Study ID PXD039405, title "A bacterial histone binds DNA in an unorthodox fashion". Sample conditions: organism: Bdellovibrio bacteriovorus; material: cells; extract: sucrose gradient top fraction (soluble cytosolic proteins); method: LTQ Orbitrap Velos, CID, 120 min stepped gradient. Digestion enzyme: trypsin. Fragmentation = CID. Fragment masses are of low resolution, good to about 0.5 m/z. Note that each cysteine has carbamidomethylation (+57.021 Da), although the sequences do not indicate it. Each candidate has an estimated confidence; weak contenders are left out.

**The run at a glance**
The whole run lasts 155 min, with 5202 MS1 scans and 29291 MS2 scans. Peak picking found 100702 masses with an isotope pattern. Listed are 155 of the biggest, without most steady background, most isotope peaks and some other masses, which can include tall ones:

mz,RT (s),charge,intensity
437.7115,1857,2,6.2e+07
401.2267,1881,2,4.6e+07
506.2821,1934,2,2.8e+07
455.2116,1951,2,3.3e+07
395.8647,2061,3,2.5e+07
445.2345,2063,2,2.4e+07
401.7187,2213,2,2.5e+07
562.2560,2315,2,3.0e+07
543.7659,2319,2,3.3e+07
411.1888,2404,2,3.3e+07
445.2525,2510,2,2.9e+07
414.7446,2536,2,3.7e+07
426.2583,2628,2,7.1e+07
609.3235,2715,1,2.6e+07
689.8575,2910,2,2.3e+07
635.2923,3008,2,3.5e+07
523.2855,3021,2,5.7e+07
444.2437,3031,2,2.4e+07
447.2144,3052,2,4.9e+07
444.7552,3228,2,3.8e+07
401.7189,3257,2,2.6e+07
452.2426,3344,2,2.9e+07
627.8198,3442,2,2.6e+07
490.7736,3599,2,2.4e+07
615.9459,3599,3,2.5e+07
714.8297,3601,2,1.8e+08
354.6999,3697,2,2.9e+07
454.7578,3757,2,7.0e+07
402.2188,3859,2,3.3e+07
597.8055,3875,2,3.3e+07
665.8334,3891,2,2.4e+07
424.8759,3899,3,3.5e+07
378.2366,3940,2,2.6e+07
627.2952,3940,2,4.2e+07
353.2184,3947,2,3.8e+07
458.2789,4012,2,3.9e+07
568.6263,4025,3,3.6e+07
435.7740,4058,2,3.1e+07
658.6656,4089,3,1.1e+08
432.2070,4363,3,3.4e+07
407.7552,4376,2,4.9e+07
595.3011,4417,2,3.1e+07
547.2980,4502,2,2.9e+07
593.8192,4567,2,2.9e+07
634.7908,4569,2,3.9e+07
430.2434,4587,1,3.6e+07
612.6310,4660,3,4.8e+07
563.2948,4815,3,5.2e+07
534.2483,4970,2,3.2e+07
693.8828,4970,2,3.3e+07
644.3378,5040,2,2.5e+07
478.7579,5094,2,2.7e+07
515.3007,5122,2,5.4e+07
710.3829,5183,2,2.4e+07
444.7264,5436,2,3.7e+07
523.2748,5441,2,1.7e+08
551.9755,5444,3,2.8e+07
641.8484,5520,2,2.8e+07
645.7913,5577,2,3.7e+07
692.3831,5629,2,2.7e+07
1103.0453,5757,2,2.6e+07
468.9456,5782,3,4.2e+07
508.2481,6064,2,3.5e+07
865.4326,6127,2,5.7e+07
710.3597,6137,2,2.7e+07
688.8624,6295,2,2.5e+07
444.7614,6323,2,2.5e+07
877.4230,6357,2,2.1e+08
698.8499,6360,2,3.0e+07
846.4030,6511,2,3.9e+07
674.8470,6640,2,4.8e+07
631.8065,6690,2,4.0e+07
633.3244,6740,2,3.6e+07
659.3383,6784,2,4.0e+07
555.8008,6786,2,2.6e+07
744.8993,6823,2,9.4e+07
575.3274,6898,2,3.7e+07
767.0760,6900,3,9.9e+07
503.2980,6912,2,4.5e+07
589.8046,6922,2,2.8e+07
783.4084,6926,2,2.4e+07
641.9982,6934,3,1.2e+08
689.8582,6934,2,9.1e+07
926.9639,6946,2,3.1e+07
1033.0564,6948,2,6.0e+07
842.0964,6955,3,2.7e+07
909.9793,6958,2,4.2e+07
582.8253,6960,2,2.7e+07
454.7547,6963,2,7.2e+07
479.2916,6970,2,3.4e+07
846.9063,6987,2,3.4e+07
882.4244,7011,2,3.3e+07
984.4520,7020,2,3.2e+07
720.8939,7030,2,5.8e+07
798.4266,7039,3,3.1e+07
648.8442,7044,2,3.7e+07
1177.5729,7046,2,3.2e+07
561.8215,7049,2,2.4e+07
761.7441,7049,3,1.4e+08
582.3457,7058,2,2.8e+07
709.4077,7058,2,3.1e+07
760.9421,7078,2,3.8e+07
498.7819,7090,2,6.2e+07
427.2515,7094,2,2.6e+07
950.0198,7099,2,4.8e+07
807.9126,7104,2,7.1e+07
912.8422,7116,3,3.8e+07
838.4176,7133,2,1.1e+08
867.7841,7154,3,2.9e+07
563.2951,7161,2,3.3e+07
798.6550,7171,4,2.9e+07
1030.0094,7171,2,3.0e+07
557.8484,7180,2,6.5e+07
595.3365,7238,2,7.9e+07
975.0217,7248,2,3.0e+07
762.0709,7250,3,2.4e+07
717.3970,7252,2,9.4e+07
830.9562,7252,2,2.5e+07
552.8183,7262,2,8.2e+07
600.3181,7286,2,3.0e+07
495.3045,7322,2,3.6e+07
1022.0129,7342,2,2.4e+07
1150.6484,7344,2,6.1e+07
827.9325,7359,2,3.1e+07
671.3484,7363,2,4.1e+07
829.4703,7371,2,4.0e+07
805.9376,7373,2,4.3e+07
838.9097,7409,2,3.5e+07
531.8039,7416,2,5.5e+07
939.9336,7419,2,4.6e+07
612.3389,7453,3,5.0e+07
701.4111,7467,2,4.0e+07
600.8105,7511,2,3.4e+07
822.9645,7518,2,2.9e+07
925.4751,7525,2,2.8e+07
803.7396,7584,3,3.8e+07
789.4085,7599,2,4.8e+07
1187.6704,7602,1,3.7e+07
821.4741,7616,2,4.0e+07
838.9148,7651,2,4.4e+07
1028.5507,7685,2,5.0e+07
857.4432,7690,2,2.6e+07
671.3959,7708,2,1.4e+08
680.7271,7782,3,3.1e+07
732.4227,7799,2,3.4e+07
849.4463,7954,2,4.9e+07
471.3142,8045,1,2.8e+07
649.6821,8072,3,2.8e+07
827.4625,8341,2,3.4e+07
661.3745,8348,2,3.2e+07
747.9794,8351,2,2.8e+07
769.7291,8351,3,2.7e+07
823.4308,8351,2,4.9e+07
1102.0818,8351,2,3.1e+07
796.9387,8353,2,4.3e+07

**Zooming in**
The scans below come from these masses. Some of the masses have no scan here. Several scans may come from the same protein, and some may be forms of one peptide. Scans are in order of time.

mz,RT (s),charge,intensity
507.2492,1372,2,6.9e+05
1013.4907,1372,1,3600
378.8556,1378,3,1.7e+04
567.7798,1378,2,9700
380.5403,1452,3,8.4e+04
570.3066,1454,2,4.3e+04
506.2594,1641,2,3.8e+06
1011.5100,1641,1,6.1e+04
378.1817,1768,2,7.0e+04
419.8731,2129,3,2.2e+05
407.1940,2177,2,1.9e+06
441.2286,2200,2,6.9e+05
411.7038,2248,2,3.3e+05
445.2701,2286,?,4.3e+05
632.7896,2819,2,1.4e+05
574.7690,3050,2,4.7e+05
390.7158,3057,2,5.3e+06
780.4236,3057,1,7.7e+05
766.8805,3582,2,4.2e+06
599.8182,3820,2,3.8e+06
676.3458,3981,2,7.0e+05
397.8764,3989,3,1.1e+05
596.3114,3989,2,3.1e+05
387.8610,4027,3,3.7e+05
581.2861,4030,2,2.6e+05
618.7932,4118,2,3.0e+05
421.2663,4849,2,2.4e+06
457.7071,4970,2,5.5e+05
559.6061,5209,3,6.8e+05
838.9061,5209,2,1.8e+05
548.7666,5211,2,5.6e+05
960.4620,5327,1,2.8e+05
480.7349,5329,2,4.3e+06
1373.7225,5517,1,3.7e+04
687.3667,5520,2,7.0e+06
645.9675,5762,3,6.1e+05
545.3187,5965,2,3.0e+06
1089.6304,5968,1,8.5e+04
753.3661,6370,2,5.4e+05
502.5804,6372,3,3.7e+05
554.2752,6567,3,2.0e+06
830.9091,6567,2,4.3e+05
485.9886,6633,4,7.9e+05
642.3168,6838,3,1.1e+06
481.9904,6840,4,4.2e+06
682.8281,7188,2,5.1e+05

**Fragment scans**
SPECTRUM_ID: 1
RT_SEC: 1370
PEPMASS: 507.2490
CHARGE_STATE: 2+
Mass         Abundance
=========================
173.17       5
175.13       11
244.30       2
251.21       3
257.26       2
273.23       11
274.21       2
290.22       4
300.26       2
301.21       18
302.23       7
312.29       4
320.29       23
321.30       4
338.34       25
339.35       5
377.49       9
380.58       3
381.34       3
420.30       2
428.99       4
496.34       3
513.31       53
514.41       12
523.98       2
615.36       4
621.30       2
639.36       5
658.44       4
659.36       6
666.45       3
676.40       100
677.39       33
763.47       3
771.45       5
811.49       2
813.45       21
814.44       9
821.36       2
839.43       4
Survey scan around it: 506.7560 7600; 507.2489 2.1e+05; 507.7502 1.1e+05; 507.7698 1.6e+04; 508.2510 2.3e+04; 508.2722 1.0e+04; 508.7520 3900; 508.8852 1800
Candidate sequences:
- SIHYNSHR (confidence 99%)
Protein: Nitrogen fixation specific regulatory protein NifA (nifA, Q6MRD2)
Interpreted peaks: 175.13 y1, 312.29 y2, 513.31 y4, 257.26 y4++, 676.40 y5, 813.45 y6, 338.34 b3, 615.36 b5, 839.43 b7, 381.34 y3-H2O, 496.34 y4-NH3, 658.44 y5-H2O, 659.36 y5-NH3, 320.29 b3-H2O, 821.36 b7-H2O, 173.17 a2, 811.49 a7, 514.41 y4 isotope, 677.39 y5 isotope, 814.44 y6 isotope

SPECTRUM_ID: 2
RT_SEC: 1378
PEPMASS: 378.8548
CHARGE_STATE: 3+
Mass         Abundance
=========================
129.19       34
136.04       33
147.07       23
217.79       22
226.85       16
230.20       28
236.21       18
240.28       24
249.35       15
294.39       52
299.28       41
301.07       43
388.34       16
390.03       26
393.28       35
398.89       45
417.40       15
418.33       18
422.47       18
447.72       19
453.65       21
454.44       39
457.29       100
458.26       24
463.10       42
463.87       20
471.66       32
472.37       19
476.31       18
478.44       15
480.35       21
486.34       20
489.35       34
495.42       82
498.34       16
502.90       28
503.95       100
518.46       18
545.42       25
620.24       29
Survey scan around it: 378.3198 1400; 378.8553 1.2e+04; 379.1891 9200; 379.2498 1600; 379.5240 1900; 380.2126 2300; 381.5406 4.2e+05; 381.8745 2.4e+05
Candidate sequences:
- KKEEYYM[Oxidation]K (confidence 99%)
Protein: Soluble lytic murein transglycosylase (Bd1285, Q6MNH0)
Interpreted peaks: 147.07 y1, 294.39 y2, 457.29 y3, 620.24 y4, 503.95 y7++, 240.28 b2-NH3, 249.35 b4-H2O++, 129.19 b2++ or y1-H2O, 136.04 immonium Y, 458.26 y3 isotope

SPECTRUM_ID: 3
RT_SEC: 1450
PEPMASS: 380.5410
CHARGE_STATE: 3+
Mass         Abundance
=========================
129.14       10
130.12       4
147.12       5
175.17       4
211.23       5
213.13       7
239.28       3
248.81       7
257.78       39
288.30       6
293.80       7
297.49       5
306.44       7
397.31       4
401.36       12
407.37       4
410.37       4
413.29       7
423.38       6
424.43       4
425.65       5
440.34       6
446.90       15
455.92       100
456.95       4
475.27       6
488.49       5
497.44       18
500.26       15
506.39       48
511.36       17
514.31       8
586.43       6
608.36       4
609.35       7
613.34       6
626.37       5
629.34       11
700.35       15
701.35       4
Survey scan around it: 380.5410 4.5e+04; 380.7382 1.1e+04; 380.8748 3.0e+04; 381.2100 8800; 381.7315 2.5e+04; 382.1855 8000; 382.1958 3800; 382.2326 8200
Candidate sequences:
- KTPLADTHEK (confidence 99%)
Protein: Aminomethyltransferase (gcvT, Q6MQ03)
Interpreted peaks: 147.12 y1, 413.29 y3, 514.31 y4, 257.78 y4++, 629.34 y5, 700.35 y6, 407.37 y7++, 455.92 y8++, 506.39 y9++, 440.34 b4, 511.36 b5, 626.37 b6, 129.14 y1-H2O, 446.90 y8-H2O++, 213.13 b2-NH3, 608.36 b6-H2O, 609.35 b6-NH3, 497.44 b9++ or y9-H2O++, 701.35 y6 isotope

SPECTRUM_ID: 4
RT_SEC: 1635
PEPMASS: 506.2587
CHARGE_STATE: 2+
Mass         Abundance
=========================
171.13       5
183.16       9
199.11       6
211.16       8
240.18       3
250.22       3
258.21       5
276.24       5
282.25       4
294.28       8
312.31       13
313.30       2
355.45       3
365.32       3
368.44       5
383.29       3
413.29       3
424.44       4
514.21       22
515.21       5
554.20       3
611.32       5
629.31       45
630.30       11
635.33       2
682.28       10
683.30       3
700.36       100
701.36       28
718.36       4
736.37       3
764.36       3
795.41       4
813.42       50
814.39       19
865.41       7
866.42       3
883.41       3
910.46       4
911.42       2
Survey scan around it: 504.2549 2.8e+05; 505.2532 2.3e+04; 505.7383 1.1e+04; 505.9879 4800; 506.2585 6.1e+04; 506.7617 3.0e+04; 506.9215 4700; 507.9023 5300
Relative to scan 3, the neutral mass is about 128.10 Da lighter. The peaks in common include that scan's y3, y4, y5 and y6. Shifted by that mass: that scan's b4 to 312.31 (b3 here), b5 to 383.29 (b4 here).
Candidate sequences:
- TPLADTHEK (confidence 99%)
Protein: Aminomethyltransferase (gcvT, Q6MQ03)
Interpreted peaks: 276.24 y2, 413.29 y3, 514.21 y4, 629.31 y5, 700.36 y6, 813.42 y7, 910.46 y8, 199.11 b2, 312.31 b3, 383.29 b4, 736.37 b7, 865.41 b8, 611.32 y5-H2O, 682.28 y6-H2O, 795.41 y7-H2O, 294.28 b3-H2O, 365.32 b4-H2O, 718.36 b7-H2O, 171.13 a2, 515.21 y4 isotope, 630.30 y5 isotope, 701.36 y6 isotope, 814.39 y7 isotope, 866.42 b8 isotope, 911.42 y8 isotope

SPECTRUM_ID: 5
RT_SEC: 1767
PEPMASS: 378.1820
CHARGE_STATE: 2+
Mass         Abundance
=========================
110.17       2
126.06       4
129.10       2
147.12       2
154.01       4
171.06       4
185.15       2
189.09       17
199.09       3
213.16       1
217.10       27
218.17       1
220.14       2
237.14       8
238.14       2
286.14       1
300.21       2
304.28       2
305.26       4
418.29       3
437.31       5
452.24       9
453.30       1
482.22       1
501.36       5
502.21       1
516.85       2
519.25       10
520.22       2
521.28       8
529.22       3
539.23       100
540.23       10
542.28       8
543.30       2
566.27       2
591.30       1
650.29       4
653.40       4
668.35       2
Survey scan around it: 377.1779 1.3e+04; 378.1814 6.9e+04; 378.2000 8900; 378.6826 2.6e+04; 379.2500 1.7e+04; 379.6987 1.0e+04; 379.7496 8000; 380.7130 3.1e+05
Candidate sequences:
- SESFSAK (confidence 99%)
Protein: Uncharacterized protein (Bd2573, Q6MK40)
Interpreted peaks: 147.12 y1, 305.26 y3, 452.24 y4, 539.23 y5, 217.10 b2, 521.28 y5-H2O, 650.29 y6-H2O, 199.09 b2-H2O, 189.09 a2, 453.30 y4 isotope, 540.23 y5 isotope

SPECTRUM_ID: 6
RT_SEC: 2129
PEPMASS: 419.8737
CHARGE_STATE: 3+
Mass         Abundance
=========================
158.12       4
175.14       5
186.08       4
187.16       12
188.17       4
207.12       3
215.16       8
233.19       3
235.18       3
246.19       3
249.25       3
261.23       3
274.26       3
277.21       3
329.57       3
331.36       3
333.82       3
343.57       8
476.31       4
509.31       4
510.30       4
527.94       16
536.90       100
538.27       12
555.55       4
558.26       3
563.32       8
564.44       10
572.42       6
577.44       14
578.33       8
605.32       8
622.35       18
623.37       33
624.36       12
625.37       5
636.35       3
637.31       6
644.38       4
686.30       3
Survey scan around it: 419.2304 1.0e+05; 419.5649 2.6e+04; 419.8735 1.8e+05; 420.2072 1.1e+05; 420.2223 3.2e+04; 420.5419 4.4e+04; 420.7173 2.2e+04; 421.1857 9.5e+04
Candidate sequences: unidentified

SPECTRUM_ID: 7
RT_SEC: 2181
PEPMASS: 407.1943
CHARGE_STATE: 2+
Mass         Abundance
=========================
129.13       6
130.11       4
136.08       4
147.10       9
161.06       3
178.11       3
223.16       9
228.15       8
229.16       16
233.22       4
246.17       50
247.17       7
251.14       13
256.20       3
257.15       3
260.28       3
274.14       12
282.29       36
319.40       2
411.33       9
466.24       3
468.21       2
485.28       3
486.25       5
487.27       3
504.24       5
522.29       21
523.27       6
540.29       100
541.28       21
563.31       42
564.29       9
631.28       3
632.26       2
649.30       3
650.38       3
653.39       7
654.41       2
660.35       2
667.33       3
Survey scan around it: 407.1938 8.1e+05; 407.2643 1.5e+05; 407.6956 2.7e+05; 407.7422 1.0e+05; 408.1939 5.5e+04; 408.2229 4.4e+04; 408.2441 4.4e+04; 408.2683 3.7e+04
Candidate sequences: unidentified

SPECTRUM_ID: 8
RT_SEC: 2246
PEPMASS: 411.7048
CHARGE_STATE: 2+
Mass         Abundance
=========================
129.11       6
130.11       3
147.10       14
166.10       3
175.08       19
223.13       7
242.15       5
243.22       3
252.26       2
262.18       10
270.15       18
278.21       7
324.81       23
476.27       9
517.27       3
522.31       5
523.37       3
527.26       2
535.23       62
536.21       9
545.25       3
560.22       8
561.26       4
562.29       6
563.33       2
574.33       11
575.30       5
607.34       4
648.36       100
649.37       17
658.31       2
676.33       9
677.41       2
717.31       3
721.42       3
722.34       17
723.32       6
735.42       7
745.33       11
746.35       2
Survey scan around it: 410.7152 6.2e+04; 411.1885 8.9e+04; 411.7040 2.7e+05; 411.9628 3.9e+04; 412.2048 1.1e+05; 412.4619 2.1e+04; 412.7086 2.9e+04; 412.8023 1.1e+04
Candidate sequences:
- SSLEQMK (confidence 98%)
Protein: Soluble lytic murein transglycosylase (Bd1285, Q6MNH0)
Interpreted peaks: 278.21 y2, 535.23 y4, 648.36 y5, 324.81 y5++, 735.42 y6, 175.08 b2, 545.25 b5, 676.33 b6, 129.11 y1-H2O, 717.31 y6-H2O, 270.15 b3-H2O, 527.26 b5-H2O, 658.31 b6-H2O, 147.10 y1 or a2, 536.21 y4 isotope, 649.37 y5 isotope, 677.41 b6 isotope

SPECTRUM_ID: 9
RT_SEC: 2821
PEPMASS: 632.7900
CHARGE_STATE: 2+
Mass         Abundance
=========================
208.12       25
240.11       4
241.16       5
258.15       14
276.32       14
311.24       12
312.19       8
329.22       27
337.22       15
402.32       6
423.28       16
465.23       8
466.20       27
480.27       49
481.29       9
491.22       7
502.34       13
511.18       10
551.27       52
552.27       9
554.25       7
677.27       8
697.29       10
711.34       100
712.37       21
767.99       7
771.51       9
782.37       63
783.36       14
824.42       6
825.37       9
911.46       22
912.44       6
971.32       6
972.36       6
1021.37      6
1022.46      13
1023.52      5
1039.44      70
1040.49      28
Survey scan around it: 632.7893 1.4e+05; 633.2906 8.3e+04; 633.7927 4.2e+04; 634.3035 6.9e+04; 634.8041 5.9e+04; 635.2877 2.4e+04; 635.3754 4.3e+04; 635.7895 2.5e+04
Candidate sequences:
- QPQEACAGFTR (confidence 99%)
Protein: Soluble lytic murein transglycosylase (Bd1285, Q6MNH0)
Interpreted peaks: 423.28 y3, 480.27 y4, 551.27 y5, 711.34 y6, 782.37 y7, 911.46 y8, 1039.44 y9, 554.25 b5, 258.15 y2-H2O, 1021.37 y9-H2O, 1022.46 y9-NH3, 208.12 b2-H2O, 337.22 b3-NH3, 465.23 b4-H2O, 466.20 b4-NH3, 697.29 b6-NH3, 824.42 b8-H2O, 825.37 b8-NH3, 971.32 b9-H2O, 972.36 b9-NH3, 276.32 y2 or y5++, 481.29 y4 isotope, 552.27 y5 isotope, 712.37 y6 isotope, 783.36 y7 isotope, 912.44 y8 isotope, 1023.52 y9-NH3 isotope, 1040.49 y9 isotope

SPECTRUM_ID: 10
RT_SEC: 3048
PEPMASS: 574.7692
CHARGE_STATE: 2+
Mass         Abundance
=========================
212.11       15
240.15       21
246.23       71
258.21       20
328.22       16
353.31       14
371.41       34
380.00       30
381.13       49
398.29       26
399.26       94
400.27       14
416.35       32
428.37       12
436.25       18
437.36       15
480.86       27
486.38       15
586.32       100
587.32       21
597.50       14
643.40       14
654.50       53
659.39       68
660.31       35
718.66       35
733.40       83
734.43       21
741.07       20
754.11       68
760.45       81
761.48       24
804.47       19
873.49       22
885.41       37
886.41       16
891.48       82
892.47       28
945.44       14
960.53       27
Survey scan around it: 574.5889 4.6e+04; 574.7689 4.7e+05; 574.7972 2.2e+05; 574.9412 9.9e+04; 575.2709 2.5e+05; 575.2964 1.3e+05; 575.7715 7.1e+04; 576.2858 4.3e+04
Candidate sequences:
- QESAFNPEAR (confidence 99%)
Protein: Soluble lytic murein transglycosylase (Bd1285, Q6MNH0)
Interpreted peaks: 246.23 y2, 586.32 y5, 733.40 y6, 804.47 y7, 891.48 y8, 258.21 b2, 416.35 b4, 873.49 y8-H2O, 240.15 b2-H2O, 328.22 b3-NH3, 398.29 b4-H2O, 399.26 b4-NH3, 885.41 b8-H2O, 400.27 b4-NH3 isotope, 587.32 y5 isotope, 734.43 y6 isotope, 892.47 y8 isotope

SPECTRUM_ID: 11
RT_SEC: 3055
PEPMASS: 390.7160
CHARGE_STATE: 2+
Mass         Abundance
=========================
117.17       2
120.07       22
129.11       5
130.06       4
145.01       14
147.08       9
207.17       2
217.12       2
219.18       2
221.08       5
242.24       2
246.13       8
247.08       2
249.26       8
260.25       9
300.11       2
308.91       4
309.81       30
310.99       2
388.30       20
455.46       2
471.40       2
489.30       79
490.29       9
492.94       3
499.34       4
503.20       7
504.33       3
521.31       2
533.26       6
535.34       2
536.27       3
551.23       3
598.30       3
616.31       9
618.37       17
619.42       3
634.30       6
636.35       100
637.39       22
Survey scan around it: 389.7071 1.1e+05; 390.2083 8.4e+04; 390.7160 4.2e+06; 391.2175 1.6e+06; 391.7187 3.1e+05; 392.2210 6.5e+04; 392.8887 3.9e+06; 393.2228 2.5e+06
Candidate sequences:
- GSFTGALK (confidence 99%)
Protein: Nitrogen fixation specific regulatory protein NifA (nifA, Q6MRD2)
Interpreted peaks: 147.08 y1, 260.25 y2, 388.30 y4, 489.30 y5, 636.35 y6, 145.01 b2, 521.31 b6, 634.30 b7, 129.11 y1-H2O, 242.24 y2-H2O, 618.37 y6-H2O, 309.81 y6-H2O++, 503.20 b6-H2O, 616.31 b7-H2O, 117.17 a2, 120.07 immonium F, 490.29 y5 isotope, 504.33 b6-H2O isotope, 637.39 y6 isotope

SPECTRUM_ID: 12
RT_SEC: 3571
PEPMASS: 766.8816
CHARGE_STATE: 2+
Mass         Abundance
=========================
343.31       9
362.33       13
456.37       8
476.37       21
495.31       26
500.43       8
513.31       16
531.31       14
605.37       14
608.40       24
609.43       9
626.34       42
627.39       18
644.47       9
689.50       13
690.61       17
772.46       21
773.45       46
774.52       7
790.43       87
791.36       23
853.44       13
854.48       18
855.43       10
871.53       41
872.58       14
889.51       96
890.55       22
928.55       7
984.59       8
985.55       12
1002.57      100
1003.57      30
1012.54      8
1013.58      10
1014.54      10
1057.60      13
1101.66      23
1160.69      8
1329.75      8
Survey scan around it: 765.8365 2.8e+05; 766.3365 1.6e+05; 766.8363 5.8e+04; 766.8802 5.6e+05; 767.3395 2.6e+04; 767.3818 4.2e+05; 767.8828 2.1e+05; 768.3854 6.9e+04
Candidate sequences:
- GADSTVLVQGENGTGK (confidence 99%)
Protein: Nitrogen fixation specific regulatory protein NifA (nifA, Q6MRD2)
Interpreted peaks: 362.33 y4, 476.37 y5, 605.37 y6, 790.43 y8, 889.51 y9, 1002.57 y10, 1101.66 y11, 531.31 b6, 644.47 b7, 871.53 b9, 928.55 b10, 1057.60 b11, 1329.75 b14, 772.46 y8-H2O, 773.45 y8-NH3, 984.59 y10-H2O, 985.55 y10-NH3, 513.31 b6-H2O, 626.34 b7-H2O, 853.44 b9-H2O, 854.48 b9-NH3, 627.39 b7-H2O isotope, 774.52 y8-NH3 isotope, 791.36 y8 isotope, 855.43 b9-NH3 isotope, 872.58 b9 isotope, 890.55 y9 isotope, 1003.57 y10 isotope

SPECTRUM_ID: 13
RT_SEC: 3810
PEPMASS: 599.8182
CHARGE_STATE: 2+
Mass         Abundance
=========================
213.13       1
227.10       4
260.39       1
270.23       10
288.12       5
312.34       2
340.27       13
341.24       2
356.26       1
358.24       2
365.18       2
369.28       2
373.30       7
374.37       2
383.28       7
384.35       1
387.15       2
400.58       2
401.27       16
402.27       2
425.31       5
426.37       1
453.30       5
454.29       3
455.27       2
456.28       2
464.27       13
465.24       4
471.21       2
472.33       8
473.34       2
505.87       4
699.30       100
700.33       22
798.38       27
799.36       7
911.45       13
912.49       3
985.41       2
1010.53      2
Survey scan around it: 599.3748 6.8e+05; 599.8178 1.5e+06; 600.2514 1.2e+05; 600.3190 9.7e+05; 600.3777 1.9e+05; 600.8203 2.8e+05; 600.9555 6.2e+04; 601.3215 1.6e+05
Candidate sequences:
- STVIVPEDPNK (confidence 99%)
Protein: Uncharacterized protein (Bd2573, Q6MK40)
Interpreted peaks: 358.24 y3, 699.30 y6, 798.38 y7, 911.45 y8, 505.87 y9++, 288.12 b3, 401.27 b4, 340.27 y3-H2O, 270.23 b3-H2O, 383.28 b4-H2O, 373.30 a4, 472.33 a5, 384.35 b4-H2O isotope, 402.27 b4 isotope, 700.33 y6 isotope, 799.36 y7 isotope, 912.49 y8 isotope

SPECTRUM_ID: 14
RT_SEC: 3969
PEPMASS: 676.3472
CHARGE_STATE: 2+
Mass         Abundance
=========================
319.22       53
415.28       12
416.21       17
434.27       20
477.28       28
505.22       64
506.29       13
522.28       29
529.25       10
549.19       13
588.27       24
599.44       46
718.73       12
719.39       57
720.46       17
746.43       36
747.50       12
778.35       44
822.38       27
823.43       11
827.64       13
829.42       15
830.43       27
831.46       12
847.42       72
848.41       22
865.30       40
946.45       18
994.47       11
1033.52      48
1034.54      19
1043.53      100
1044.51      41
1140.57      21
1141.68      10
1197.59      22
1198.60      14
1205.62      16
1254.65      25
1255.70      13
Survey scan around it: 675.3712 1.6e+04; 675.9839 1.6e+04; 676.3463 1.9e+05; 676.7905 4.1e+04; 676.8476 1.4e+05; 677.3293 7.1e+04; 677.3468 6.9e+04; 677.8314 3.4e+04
Candidate sequences:
- PGGPPVQITADGDK (confidence 99%)
Protein: Uncharacterized protein (Bd2573, Q6MK40)
Interpreted peaks: 319.22 y3, 434.27 y4, 505.22 y5, 719.39 y7, 847.42 y8, 946.45 y9, 1043.53 y10, 522.28 y10++, 1140.57 y11, 1197.59 y12, 599.44 y12++, 1254.65 y13, 746.43 b8, 1033.52 b11, 1205.62 b13, 416.21 y4-H2O, 588.27 y6-H2O, 477.28 a6, 829.42 b9-H2O or y8-H2O, 830.43 b9-NH3 or y8-NH3, 506.29 y5 isotope, 720.46 y7 isotope, 747.50 b8 isotope, 848.41 y8 isotope, 1034.54 b11 isotope, 1044.51 y10 isotope, 1141.68 y11 isotope, 1198.60 y12 isotope, 1255.70 y13 isotope

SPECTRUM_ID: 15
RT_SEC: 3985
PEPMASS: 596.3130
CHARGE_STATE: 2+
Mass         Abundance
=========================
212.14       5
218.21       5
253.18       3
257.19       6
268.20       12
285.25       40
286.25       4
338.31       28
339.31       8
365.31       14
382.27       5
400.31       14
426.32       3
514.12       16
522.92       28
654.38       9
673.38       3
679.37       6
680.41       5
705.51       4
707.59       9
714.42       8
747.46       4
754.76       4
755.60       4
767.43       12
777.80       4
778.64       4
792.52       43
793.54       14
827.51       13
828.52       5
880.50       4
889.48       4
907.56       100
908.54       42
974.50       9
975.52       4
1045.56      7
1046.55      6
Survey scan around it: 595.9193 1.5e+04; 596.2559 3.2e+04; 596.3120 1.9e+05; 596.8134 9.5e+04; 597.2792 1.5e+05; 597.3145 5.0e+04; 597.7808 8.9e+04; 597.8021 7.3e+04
Candidate sequences:
- FHDSQVLFAK (confidence 99%)
Protein: Soluble lytic murein transglycosylase (Bd1285, Q6MNH0)
Interpreted peaks: 218.21 y2, 365.31 y3, 705.51 y6, 792.52 y7, 907.56 y8, 522.92 y9++, 285.25 b2, 400.31 b3, 714.42 b6, 827.51 b7, 974.50 b8, 1045.56 b9, 889.48 y8-H2O, 268.20 b2-NH3, 382.27 b3-H2O, 257.19 a2, 793.54 y7 isotope, 828.52 b7 isotope, 908.54 y8 isotope, 975.52 b8 isotope, 1046.55 b9 isotope

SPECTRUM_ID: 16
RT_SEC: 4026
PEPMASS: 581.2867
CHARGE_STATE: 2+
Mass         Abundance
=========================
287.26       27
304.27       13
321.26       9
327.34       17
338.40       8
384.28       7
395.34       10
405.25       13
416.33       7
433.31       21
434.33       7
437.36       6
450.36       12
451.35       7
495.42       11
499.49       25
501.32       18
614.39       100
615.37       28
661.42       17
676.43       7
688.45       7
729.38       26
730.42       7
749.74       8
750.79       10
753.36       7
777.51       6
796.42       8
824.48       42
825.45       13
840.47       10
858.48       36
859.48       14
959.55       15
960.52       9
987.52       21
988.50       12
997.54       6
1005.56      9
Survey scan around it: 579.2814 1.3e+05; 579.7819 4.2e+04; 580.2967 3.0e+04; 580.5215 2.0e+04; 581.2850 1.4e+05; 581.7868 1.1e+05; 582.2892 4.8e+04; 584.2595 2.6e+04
Candidate sequences:
- FREDLYYR (confidence 99%)
Protein: Nitrogen fixation specific regulatory protein NifA (nifA, Q6MRD2) (or a close relative)
Interpreted peaks: 338.40 y2, 501.32 y3, 614.39 y4, 729.38 y5, 858.48 y6, 304.27 b2, 433.31 b3, 661.42 b5, 824.48 b6, 987.52 b7, 321.26 y2-NH3, 840.47 y6-H2O, 997.54 y7-NH3, 287.26 b2-NH3, 416.33 b3-NH3, 405.25 a3, 959.55 a7, 434.33 b3 isotope, 615.37 y4 isotope, 730.42 y5 isotope, 825.45 b6 isotope, 859.48 y6 isotope, 988.50 b7 isotope

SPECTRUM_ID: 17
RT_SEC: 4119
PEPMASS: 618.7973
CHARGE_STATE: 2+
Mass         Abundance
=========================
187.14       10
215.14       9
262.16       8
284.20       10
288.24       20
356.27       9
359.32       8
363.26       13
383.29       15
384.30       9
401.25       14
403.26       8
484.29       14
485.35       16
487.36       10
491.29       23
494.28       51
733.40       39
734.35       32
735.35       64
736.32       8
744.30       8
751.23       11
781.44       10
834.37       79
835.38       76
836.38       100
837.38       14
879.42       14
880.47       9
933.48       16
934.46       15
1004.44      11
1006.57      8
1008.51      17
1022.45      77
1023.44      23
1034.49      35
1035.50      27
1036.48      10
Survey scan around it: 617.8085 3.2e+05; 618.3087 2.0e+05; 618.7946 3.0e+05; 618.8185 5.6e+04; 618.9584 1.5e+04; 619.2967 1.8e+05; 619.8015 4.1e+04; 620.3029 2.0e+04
Candidate sequences:
- TLWTEDQTSR (confidence 99%)
Protein: Soluble lytic murein transglycosylase (Bd1285, Q6MNH0)
Interpreted peaks: 262.16 y2, 363.26 y3, 491.29 y4, 735.35 y6, 836.38 y7, 1022.45 y8, 215.14 b2, 401.25 b3, 359.32 y6-H2O++, 1004.44 y8-H2O, 383.29 b3-H2O, 484.29 b4-H2O, 187.14 a2, 736.32 y6 isotope, 837.38 y7 isotope, 1023.44 y8 isotope

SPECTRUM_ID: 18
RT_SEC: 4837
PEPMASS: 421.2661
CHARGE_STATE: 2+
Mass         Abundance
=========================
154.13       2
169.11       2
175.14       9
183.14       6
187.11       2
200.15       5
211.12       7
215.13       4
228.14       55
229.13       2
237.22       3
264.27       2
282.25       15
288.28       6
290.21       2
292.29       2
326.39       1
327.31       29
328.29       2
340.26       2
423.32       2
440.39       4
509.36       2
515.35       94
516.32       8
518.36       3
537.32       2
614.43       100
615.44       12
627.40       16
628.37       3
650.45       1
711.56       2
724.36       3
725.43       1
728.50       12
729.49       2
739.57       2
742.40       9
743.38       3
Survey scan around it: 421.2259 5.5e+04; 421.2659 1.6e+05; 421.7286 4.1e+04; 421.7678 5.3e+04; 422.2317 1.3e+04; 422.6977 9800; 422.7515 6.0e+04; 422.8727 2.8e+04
Candidate sequences:
- LNVINIR (confidence 99%)
Protein: Nitrogen fixation specific regulatory protein NifA (nifA, Q6MRD2)
Interpreted peaks: 175.14 y1, 288.28 y2, 515.35 y4, 614.43 y5, 728.50 y6, 228.14 b2, 327.31 b3, 440.39 b4, 211.12 b2-NH3, 423.32 b4-NH3, 200.15 a2, 516.32 y4 isotope, 615.44 y5 isotope, 729.49 y6 isotope

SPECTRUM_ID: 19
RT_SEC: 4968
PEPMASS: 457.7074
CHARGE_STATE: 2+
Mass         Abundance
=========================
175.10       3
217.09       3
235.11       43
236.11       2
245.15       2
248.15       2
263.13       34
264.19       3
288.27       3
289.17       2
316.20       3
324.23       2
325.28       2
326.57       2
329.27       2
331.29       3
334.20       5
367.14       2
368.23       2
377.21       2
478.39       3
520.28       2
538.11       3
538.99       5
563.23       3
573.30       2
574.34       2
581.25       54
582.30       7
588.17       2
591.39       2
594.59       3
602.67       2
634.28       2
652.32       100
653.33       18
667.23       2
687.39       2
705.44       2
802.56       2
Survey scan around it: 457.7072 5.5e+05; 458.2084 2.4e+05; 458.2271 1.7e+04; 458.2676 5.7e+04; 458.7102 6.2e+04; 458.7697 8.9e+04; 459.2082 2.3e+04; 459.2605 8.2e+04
Candidate sequences:
- DFAWM[Oxidation]TK (confidence 98%)
Protein: Aminomethyltransferase (gcvT, Q6MQ03)
Interpreted peaks: 248.15 y2, 581.25 y4, 652.32 y5, 263.13 b2, 334.20 b3, 520.28 b4, 667.23 b5, 563.23 y4-H2O, 634.28 y5-H2O, 245.15 b2-H2O, 316.20 b3-H2O, 235.11 a2, 582.30 y4 isotope, 653.33 y5 isotope

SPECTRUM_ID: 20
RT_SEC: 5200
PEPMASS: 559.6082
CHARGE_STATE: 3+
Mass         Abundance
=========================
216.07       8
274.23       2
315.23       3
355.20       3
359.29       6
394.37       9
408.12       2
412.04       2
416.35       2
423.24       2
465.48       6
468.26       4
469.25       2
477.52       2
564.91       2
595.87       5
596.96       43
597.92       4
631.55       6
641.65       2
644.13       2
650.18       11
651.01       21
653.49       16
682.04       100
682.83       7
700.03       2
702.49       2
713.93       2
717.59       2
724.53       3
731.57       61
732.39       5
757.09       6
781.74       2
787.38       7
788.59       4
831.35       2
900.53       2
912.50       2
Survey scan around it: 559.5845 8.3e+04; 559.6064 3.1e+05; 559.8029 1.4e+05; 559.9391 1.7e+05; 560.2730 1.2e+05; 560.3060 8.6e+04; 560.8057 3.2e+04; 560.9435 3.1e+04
Candidate sequences:
- TNVGLFDVSHM[Oxidation]GEVR (confidence 99%)
Protein: Aminomethyltransferase (gcvT, Q6MQ03)
Interpreted peaks: 274.23 y2, 831.35 y7, 416.35 y7++, 596.96 y10++, 653.49 y11++, 682.04 y12++, 731.57 y13++, 216.07 b2, 315.23 b3, 702.49 b13++, 355.20 b4-NH3, 468.26 b5-NH3

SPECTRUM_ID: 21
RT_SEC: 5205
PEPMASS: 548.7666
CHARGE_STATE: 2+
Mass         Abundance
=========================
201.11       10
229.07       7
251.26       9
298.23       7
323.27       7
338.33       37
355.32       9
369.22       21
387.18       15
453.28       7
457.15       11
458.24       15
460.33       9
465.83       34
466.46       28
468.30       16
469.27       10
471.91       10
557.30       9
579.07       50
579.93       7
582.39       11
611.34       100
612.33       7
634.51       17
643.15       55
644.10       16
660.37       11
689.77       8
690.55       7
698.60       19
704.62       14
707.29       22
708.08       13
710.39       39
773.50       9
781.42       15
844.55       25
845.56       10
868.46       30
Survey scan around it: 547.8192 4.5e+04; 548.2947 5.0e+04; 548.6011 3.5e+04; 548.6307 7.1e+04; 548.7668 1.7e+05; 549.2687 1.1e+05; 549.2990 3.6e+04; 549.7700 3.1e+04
Candidate sequences:
- DLSAVASDYR (confidence 99%)
Protein: Soluble lytic murein transglycosylase (Bd1285, Q6MNH0)
Interpreted peaks: 338.33 y2, 453.28 y3, 611.34 y5, 710.39 y6, 781.42 y7, 868.46 y8, 229.07 b2, 387.18 b4, 557.30 b6, 298.23 b3-H2O, 369.22 b4-H2O, 468.30 b5-H2O, 201.11 a2, 612.33 y5 isotope

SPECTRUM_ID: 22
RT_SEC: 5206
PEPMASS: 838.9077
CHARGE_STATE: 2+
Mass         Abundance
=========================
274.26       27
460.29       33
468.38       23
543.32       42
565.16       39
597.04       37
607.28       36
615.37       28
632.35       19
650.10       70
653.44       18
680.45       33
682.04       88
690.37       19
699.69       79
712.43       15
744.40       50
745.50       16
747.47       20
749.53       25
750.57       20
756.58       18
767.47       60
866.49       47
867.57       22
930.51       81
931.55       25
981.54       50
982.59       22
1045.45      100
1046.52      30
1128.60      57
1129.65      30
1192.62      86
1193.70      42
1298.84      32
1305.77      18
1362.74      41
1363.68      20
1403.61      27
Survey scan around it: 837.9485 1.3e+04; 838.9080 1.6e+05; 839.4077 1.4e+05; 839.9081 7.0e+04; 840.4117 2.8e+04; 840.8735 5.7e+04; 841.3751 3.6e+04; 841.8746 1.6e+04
Same neutral mass as scan 20, in a different charge state and at about the same time. The peaks in common include scan 20's y2, y10++, y11++ and y12++.
Candidate sequences:
- TNVGLFDVSHM[Oxidation]GEVR (confidence 99%)
Protein: Aminomethyltransferase (gcvT, Q6MQ03)
Interpreted peaks: 274.26 y2, 460.29 y4, 607.28 y5, 744.40 y6, 930.51 y8, 1045.45 y9, 1192.62 y10, 597.04 y10++, 1305.77 y11, 653.44 y11++, 1362.74 y12, 682.04 y12++, 632.35 b6, 747.47 b7, 1403.61 b13, 468.38 b5-NH3, 615.37 b6-NH3, 745.50 y6 isotope, 931.55 y8 isotope, 1046.52 y9 isotope, 1193.70 y10 isotope, 1363.68 y12 isotope

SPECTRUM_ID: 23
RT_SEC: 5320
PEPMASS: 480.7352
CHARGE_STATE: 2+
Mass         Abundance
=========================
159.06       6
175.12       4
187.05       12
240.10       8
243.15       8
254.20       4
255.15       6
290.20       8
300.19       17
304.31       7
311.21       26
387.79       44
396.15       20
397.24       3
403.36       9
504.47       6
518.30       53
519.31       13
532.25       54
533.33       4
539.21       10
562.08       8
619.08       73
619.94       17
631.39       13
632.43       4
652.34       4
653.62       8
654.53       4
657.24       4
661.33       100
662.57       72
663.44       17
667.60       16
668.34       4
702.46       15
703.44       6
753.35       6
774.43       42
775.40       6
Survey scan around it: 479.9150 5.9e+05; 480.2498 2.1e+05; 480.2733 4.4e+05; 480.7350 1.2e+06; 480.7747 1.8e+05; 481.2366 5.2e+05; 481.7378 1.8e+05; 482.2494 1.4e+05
Candidate sequences:
- DALEDLER (confidence 98%)
Protein: Nitrogen fixation specific regulatory protein NifA (nifA, Q6MRD2)
Interpreted peaks: 175.12 y1, 304.31 y2, 532.25 y4, 661.33 y5, 774.43 y6, 387.79 y6++, 187.05 b2, 300.19 b3, 657.24 b6, 159.06 a2, 533.33 y4 isotope, 775.40 y6 isotope

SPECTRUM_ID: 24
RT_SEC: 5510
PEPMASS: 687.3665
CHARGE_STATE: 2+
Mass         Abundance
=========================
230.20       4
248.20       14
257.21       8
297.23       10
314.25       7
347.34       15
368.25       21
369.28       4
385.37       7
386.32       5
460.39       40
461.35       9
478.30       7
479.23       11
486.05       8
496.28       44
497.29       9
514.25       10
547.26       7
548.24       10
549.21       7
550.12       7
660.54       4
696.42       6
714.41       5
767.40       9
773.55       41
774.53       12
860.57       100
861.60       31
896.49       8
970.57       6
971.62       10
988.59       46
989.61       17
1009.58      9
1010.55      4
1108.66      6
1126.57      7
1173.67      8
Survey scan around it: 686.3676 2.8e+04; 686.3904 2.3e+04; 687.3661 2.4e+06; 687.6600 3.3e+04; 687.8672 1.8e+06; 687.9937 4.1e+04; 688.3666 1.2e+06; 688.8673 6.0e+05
Candidate sequences:
- EAGQQSIAELVTK (confidence 99%)
Protein: Nitrogen fixation specific regulatory protein NifA (nifA, Q6MRD2)
Interpreted peaks: 248.20 y2, 347.34 y3, 460.39 y4, 660.54 y6, 773.55 y7, 860.57 y8, 988.59 y9, 1173.67 y11, 514.25 b5, 714.41 b7, 1126.57 b11, 970.57 y9-H2O, 971.62 y9-NH3, 368.25 b4-H2O, 496.28 b5-H2O, 696.42 b7-H2O, 767.40 b8-H2O, 896.49 b9-H2O, 1009.58 b10-H2O, 1108.66 b11-H2O, 461.35 y4 isotope, 774.53 y7 isotope, 861.60 y8 isotope, 989.61 y9 isotope

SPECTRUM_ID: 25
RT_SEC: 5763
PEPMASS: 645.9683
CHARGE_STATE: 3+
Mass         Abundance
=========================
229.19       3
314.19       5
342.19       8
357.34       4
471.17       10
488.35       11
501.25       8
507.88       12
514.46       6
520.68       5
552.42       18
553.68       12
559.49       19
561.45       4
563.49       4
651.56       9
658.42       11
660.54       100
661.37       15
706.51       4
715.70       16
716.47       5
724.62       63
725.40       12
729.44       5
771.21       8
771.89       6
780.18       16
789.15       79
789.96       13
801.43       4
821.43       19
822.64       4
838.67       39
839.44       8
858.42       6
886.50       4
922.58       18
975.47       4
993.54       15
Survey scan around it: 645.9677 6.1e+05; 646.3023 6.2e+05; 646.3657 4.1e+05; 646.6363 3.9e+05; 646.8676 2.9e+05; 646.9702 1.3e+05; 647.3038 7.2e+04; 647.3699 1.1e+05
Compared with scan 16, the neutral mass is about 774.32 Da heavier. The peaks in common include scan 16's y3, y5 and y6.
Candidate sequences:
- EMVEQGTFREDLYYR (confidence 98%)
Protein: Nitrogen fixation specific regulatory protein NifA (nifA, Q6MRD2)
Interpreted peaks: 501.25 y3, 729.44 y5, 858.42 y6, 507.88 y7++, 660.54 y10++, 724.62 y11++, 789.15 y12++, 838.67 y13++, 559.49 y13+++, 922.58 b8, 651.56 y10-H2O++, 342.19 b3-H2O, 471.17 b4-H2O

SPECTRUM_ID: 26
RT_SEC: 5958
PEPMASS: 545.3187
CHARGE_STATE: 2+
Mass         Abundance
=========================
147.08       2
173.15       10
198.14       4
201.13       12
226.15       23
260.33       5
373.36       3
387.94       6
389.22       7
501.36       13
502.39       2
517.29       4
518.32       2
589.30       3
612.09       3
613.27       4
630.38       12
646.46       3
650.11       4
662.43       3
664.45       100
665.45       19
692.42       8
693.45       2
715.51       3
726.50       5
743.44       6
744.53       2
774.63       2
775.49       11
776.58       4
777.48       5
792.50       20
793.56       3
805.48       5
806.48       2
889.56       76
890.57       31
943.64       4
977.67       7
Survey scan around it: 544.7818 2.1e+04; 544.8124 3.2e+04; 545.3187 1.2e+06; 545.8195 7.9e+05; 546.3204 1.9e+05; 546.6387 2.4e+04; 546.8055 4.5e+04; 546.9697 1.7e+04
Candidate sequences:
- SLPQYGALLK (confidence 99%)
Protein: Uncharacterized protein (Bd2573, Q6MK40)
Interpreted peaks: 147.08 y1, 260.33 y2, 373.36 y3, 501.36 y5, 664.45 y6, 792.50 y7, 889.56 y8, 201.13 b2, 589.30 b5, 943.64 b9, 775.49 y7-NH3, 173.15 a2, 502.39 y5 isotope, 665.45 y6 isotope, 776.58 y7-NH3 isotope, 793.56 y7 isotope, 890.57 y8 isotope

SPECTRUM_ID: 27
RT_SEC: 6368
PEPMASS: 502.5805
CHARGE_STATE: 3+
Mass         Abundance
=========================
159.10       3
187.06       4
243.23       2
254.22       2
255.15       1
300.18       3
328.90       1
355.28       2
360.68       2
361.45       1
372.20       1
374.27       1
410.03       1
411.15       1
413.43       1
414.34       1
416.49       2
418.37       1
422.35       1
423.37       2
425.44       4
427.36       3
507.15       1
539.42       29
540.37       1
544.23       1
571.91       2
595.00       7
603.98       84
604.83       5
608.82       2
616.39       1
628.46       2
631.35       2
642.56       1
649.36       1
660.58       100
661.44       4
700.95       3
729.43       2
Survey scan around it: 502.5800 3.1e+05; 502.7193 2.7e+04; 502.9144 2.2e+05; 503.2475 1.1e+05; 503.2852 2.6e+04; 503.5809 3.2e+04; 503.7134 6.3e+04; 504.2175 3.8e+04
Compared with scan 23, the neutral mass is about 545.26 Da heavier. The peaks in common include scan 23's b2 and b3. Moved by the same mass, divided by the ion's charge: that scan's y6++ to 660.58 (y10++ here).
Candidate sequences:
- DALEDLEREM[Oxidation]IR (confidence 99%)
Protein: Nitrogen fixation specific regulatory protein NifA (nifA, Q6MRD2)
Interpreted peaks: 425.44 y6++, 539.42 y8++, 603.98 y9++, 660.58 y10++, 187.06 b2, 300.18 b3, 595.00 y9-H2O++, 159.10 a2

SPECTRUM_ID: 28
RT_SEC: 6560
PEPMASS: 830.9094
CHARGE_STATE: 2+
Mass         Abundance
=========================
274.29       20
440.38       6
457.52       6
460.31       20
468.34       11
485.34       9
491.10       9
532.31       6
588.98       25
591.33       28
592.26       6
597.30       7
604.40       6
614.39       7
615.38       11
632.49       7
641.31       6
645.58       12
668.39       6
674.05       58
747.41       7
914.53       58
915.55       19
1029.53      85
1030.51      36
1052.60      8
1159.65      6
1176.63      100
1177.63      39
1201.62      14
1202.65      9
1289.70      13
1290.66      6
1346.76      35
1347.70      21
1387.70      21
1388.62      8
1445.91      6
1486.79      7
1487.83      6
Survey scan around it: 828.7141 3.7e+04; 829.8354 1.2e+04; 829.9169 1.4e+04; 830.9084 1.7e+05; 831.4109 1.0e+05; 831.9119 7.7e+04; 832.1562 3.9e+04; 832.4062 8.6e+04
Relative to scan 22, the neutral mass is about 16.00 Da lighter. Recurring here: scan 22's b6, b7, y2 and y4. Moved by the same mass: that scan's b13 to 1387.70, y5 to 591.33, y8 to 914.53, y9 to 1029.53, y10 to 1176.63.
Candidate sequences:
- TNVGLFDVSHMGEVR (confidence 99%)
Protein: Aminomethyltransferase (gcvT, Q6MQ03)
Interpreted peaks: 274.29 y2, 460.31 y4, 591.33 y5, 914.53 y8, 1029.53 y9, 1176.63 y10, 588.98 y10++, 1289.70 y11, 645.58 y11++, 1346.76 y12, 674.05 y12++, 1445.91 y13, 485.34 b5, 632.49 b6, 747.41 b7, 1201.62 b11, 1387.70 b13, 1486.79 b14, 1159.65 y10-NH3, 468.34 b5-NH3, 614.39 b6-H2O, 615.38 b6-NH3, 1052.60 b10-H2O, 604.40 a6, 592.26 y5 isotope, 1030.51 y9 isotope, 1177.63 y10 isotope, 1202.65 b11 isotope, 1290.66 y11 isotope, 1347.70 y12 isotope, 1388.62 b13 isotope, 1487.83 b14 isotope

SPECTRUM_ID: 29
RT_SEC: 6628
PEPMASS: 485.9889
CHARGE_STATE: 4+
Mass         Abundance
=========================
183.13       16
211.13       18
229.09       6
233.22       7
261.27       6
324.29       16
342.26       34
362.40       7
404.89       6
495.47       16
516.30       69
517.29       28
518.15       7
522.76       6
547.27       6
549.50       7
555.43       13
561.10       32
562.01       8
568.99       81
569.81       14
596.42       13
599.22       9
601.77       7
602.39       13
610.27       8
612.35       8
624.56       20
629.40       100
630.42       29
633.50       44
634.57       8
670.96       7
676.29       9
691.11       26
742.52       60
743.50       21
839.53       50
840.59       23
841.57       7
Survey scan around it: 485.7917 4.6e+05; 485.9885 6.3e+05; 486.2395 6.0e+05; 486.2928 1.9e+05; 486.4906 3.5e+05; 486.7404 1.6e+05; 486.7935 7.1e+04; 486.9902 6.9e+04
Candidate sequences:
- M[Oxidation]INWDEFEHIHVINK (confidence 99%)
Protein: Nitrogen fixation specific regulatory protein NifA (nifA, Q6MRD2)
Interpreted peaks: 610.27 y5, 362.40 y6++, 495.47 y8++, 568.99 y9++, 633.50 y10++, 691.11 y11++, 676.29 b5, 233.22 a2

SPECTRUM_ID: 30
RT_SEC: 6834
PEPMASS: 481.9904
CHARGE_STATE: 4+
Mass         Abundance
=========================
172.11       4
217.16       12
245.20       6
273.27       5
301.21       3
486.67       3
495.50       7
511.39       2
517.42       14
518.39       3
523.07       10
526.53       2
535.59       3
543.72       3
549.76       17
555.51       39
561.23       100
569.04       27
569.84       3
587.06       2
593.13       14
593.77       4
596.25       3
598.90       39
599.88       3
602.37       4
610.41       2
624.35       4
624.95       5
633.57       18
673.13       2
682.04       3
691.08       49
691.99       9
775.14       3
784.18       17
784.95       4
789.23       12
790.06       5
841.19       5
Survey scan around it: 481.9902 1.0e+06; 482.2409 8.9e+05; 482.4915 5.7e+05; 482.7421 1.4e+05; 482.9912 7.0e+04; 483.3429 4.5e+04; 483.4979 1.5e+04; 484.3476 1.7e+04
Compared with scan 29, this peptide measures about 15.99 Da lighter. Recurring here: that scan's y5, y8++, y9++, y10++ and y11++.
Candidate sequences:
- MINWDEFEHIHVINK (confidence 99%)
Protein: Nitrogen fixation specific regulatory protein NifA (nifA, Q6MRD2)
Interpreted peaks: 610.41 y5, 495.50 y8++, 569.04 y9++, 633.57 y10++, 691.08 y11++, 784.18 y12++, 523.07 y12+++, 841.19 y13++, 561.23 y13+++, 598.90 y14+++, 245.20 b2, 789.23 b6, 549.76 b13-H2O+++, 217.16 a2, 790.06 b6 isotope

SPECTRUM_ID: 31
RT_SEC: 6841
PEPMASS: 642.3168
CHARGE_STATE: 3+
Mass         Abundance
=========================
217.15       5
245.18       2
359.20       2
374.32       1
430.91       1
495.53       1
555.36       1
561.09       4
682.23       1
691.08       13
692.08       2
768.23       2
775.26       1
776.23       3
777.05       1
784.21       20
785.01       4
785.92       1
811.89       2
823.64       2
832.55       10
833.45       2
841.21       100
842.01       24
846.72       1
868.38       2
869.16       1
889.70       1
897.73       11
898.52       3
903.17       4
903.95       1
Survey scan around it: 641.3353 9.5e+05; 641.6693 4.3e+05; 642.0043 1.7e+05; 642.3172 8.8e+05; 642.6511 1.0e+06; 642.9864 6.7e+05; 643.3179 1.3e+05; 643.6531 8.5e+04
The same neutral mass as scan 30, in a different charge state and at about the same time. The peaks in common include scan 30's b2, y11++, y12++, y13++ and y13+++.
Candidate sequences:
- MINWDEFEHIHVINK (confidence 99%)
Protein: Nitrogen fixation specific regulatory protein NifA (nifA, Q6MRD2)
Interpreted peaks: 691.08 y11++, 784.21 y12++, 841.21 y13++, 561.09 y13+++, 897.73 y14++, 245.18 b2, 359.20 b3, 776.23 b12++, 217.15 a2

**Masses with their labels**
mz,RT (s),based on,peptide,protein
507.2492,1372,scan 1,SIHYNSHR,nifA
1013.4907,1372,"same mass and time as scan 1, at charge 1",SIHYNSHR,nifA
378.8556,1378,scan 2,KKEEYYM[Oxidation]K,Soluble lytic murein transglycosylase (Q6MNH0)
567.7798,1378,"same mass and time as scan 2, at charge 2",KKEEYYM[Oxidation]K,Soluble lytic murein transglycosylase (Q6MNH0)
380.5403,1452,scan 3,KTPLADTHEK,gcvT
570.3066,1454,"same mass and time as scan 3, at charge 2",KTPLADTHEK,gcvT
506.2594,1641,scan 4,TPLADTHEK,gcvT
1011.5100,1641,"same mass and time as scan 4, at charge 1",TPLADTHEK,gcvT
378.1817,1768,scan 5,SESFSAK,Uncharacterized protein (Q6MK40)
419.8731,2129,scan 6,unassigned,-
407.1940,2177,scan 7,unassigned,-
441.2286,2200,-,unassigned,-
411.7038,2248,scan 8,SSLEQMK,Soluble lytic murein transglycosylase (Q6MNH0)
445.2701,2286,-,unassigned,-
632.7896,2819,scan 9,QPQEACAGFTR,Soluble lytic murein transglycosylase (Q6MNH0)
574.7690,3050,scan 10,QESAFNPEAR,Soluble lytic murein transglycosylase (Q6MNH0)
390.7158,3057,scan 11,GSFTGALK,nifA
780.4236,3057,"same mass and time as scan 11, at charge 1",GSFTGALK,nifA
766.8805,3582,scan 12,GADSTVLVQGENGTGK,nifA
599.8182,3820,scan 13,STVIVPEDPNK,Uncharacterized protein (Q6MK40)
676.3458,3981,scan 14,PGGPPVQITADGDK,Uncharacterized protein (Q6MK40)
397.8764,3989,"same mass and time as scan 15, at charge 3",FHDSQVLFAK,Soluble lytic murein transglycosylase (Q6MNH0)
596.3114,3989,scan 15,FHDSQVLFAK,Soluble lytic murein transglycosylase (Q6MNH0)
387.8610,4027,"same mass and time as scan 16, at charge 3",FREDLYYR,nifA (or a close relative)
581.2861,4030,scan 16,FREDLYYR,nifA (or a close relative)
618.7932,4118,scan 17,TLWTEDQTSR,Soluble lytic murein transglycosylase (Q6MNH0)
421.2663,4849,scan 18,LNVINIR,nifA
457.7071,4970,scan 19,DFAWM[Oxidation]TK,gcvT
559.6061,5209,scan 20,TNVGLFDVSHM[Oxidation]GEVR,gcvT
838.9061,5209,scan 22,TNVGLFDVSHM[Oxidation]GEVR,gcvT
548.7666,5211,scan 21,DLSAVASDYR,Soluble lytic murein transglycosylase (Q6MNH0)
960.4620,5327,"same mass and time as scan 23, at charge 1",DALEDLER,nifA
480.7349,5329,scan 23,DALEDLER,nifA
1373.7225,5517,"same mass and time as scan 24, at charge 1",EAGQQSIAELVTK,nifA
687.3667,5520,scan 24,EAGQQSIAELVTK,nifA
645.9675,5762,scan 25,EMVEQGTFREDLYYR,nifA
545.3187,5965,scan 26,SLPQYGALLK,Uncharacterized protein (Q6MK40)
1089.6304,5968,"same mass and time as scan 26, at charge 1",SLPQYGALLK,Uncharacterized protein (Q6MK40)
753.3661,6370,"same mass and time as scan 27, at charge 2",DALEDLEREM[Oxidation]IR,nifA
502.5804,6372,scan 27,DALEDLEREM[Oxidation]IR,nifA
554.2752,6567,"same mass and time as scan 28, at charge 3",TNVGLFDVSHMGEVR,gcvT
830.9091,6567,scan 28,TNVGLFDVSHMGEVR,gcvT
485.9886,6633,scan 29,M[Oxidation]INWDEFEHIHVINK,nifA
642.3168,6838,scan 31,MINWDEFEHIHVINK,nifA
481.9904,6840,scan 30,MINWDEFEHIHVINK,nifA
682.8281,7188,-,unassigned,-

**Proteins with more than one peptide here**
- Scans 1, 11, 12, 16, 18, 23, 24, 25, 27, 29, 30 and 31: 10 peptides of Nitrogen fixation specific regulatory protein NifA (nifA, Q6MRD2). These scans cover residues 18-32, 76-88, 237-252, 258-265, 293-300, 364-385 and 484-495 of its 535 residues. 1 of the peptides could also come from a close relative.
- Scans 2, 8, 9, 10, 15, 17 and 21: 7 peptides of Soluble lytic murein transglycosylase (Bd1285, Q6MNH0). These scans cover residues 105-115, 190-197, 233-242, 316-335, 413-419 and 607-616 of its 747 residues.
- Scans 3, 4, 19, 20, 22 and 28: 4 peptides of Aminomethyltransferase (gcvT, Q6MQ03). These scans cover residues 3-12, 41-55 and 120-126 of its 360 residues.
- Scans 5, 13, 14 and 26: 4 peptides of Uncharacterized protein (Bd2573, Q6MK40). These scans cover residues 39-45, 74-83, 91-104 and 117-127 of its 136 residues.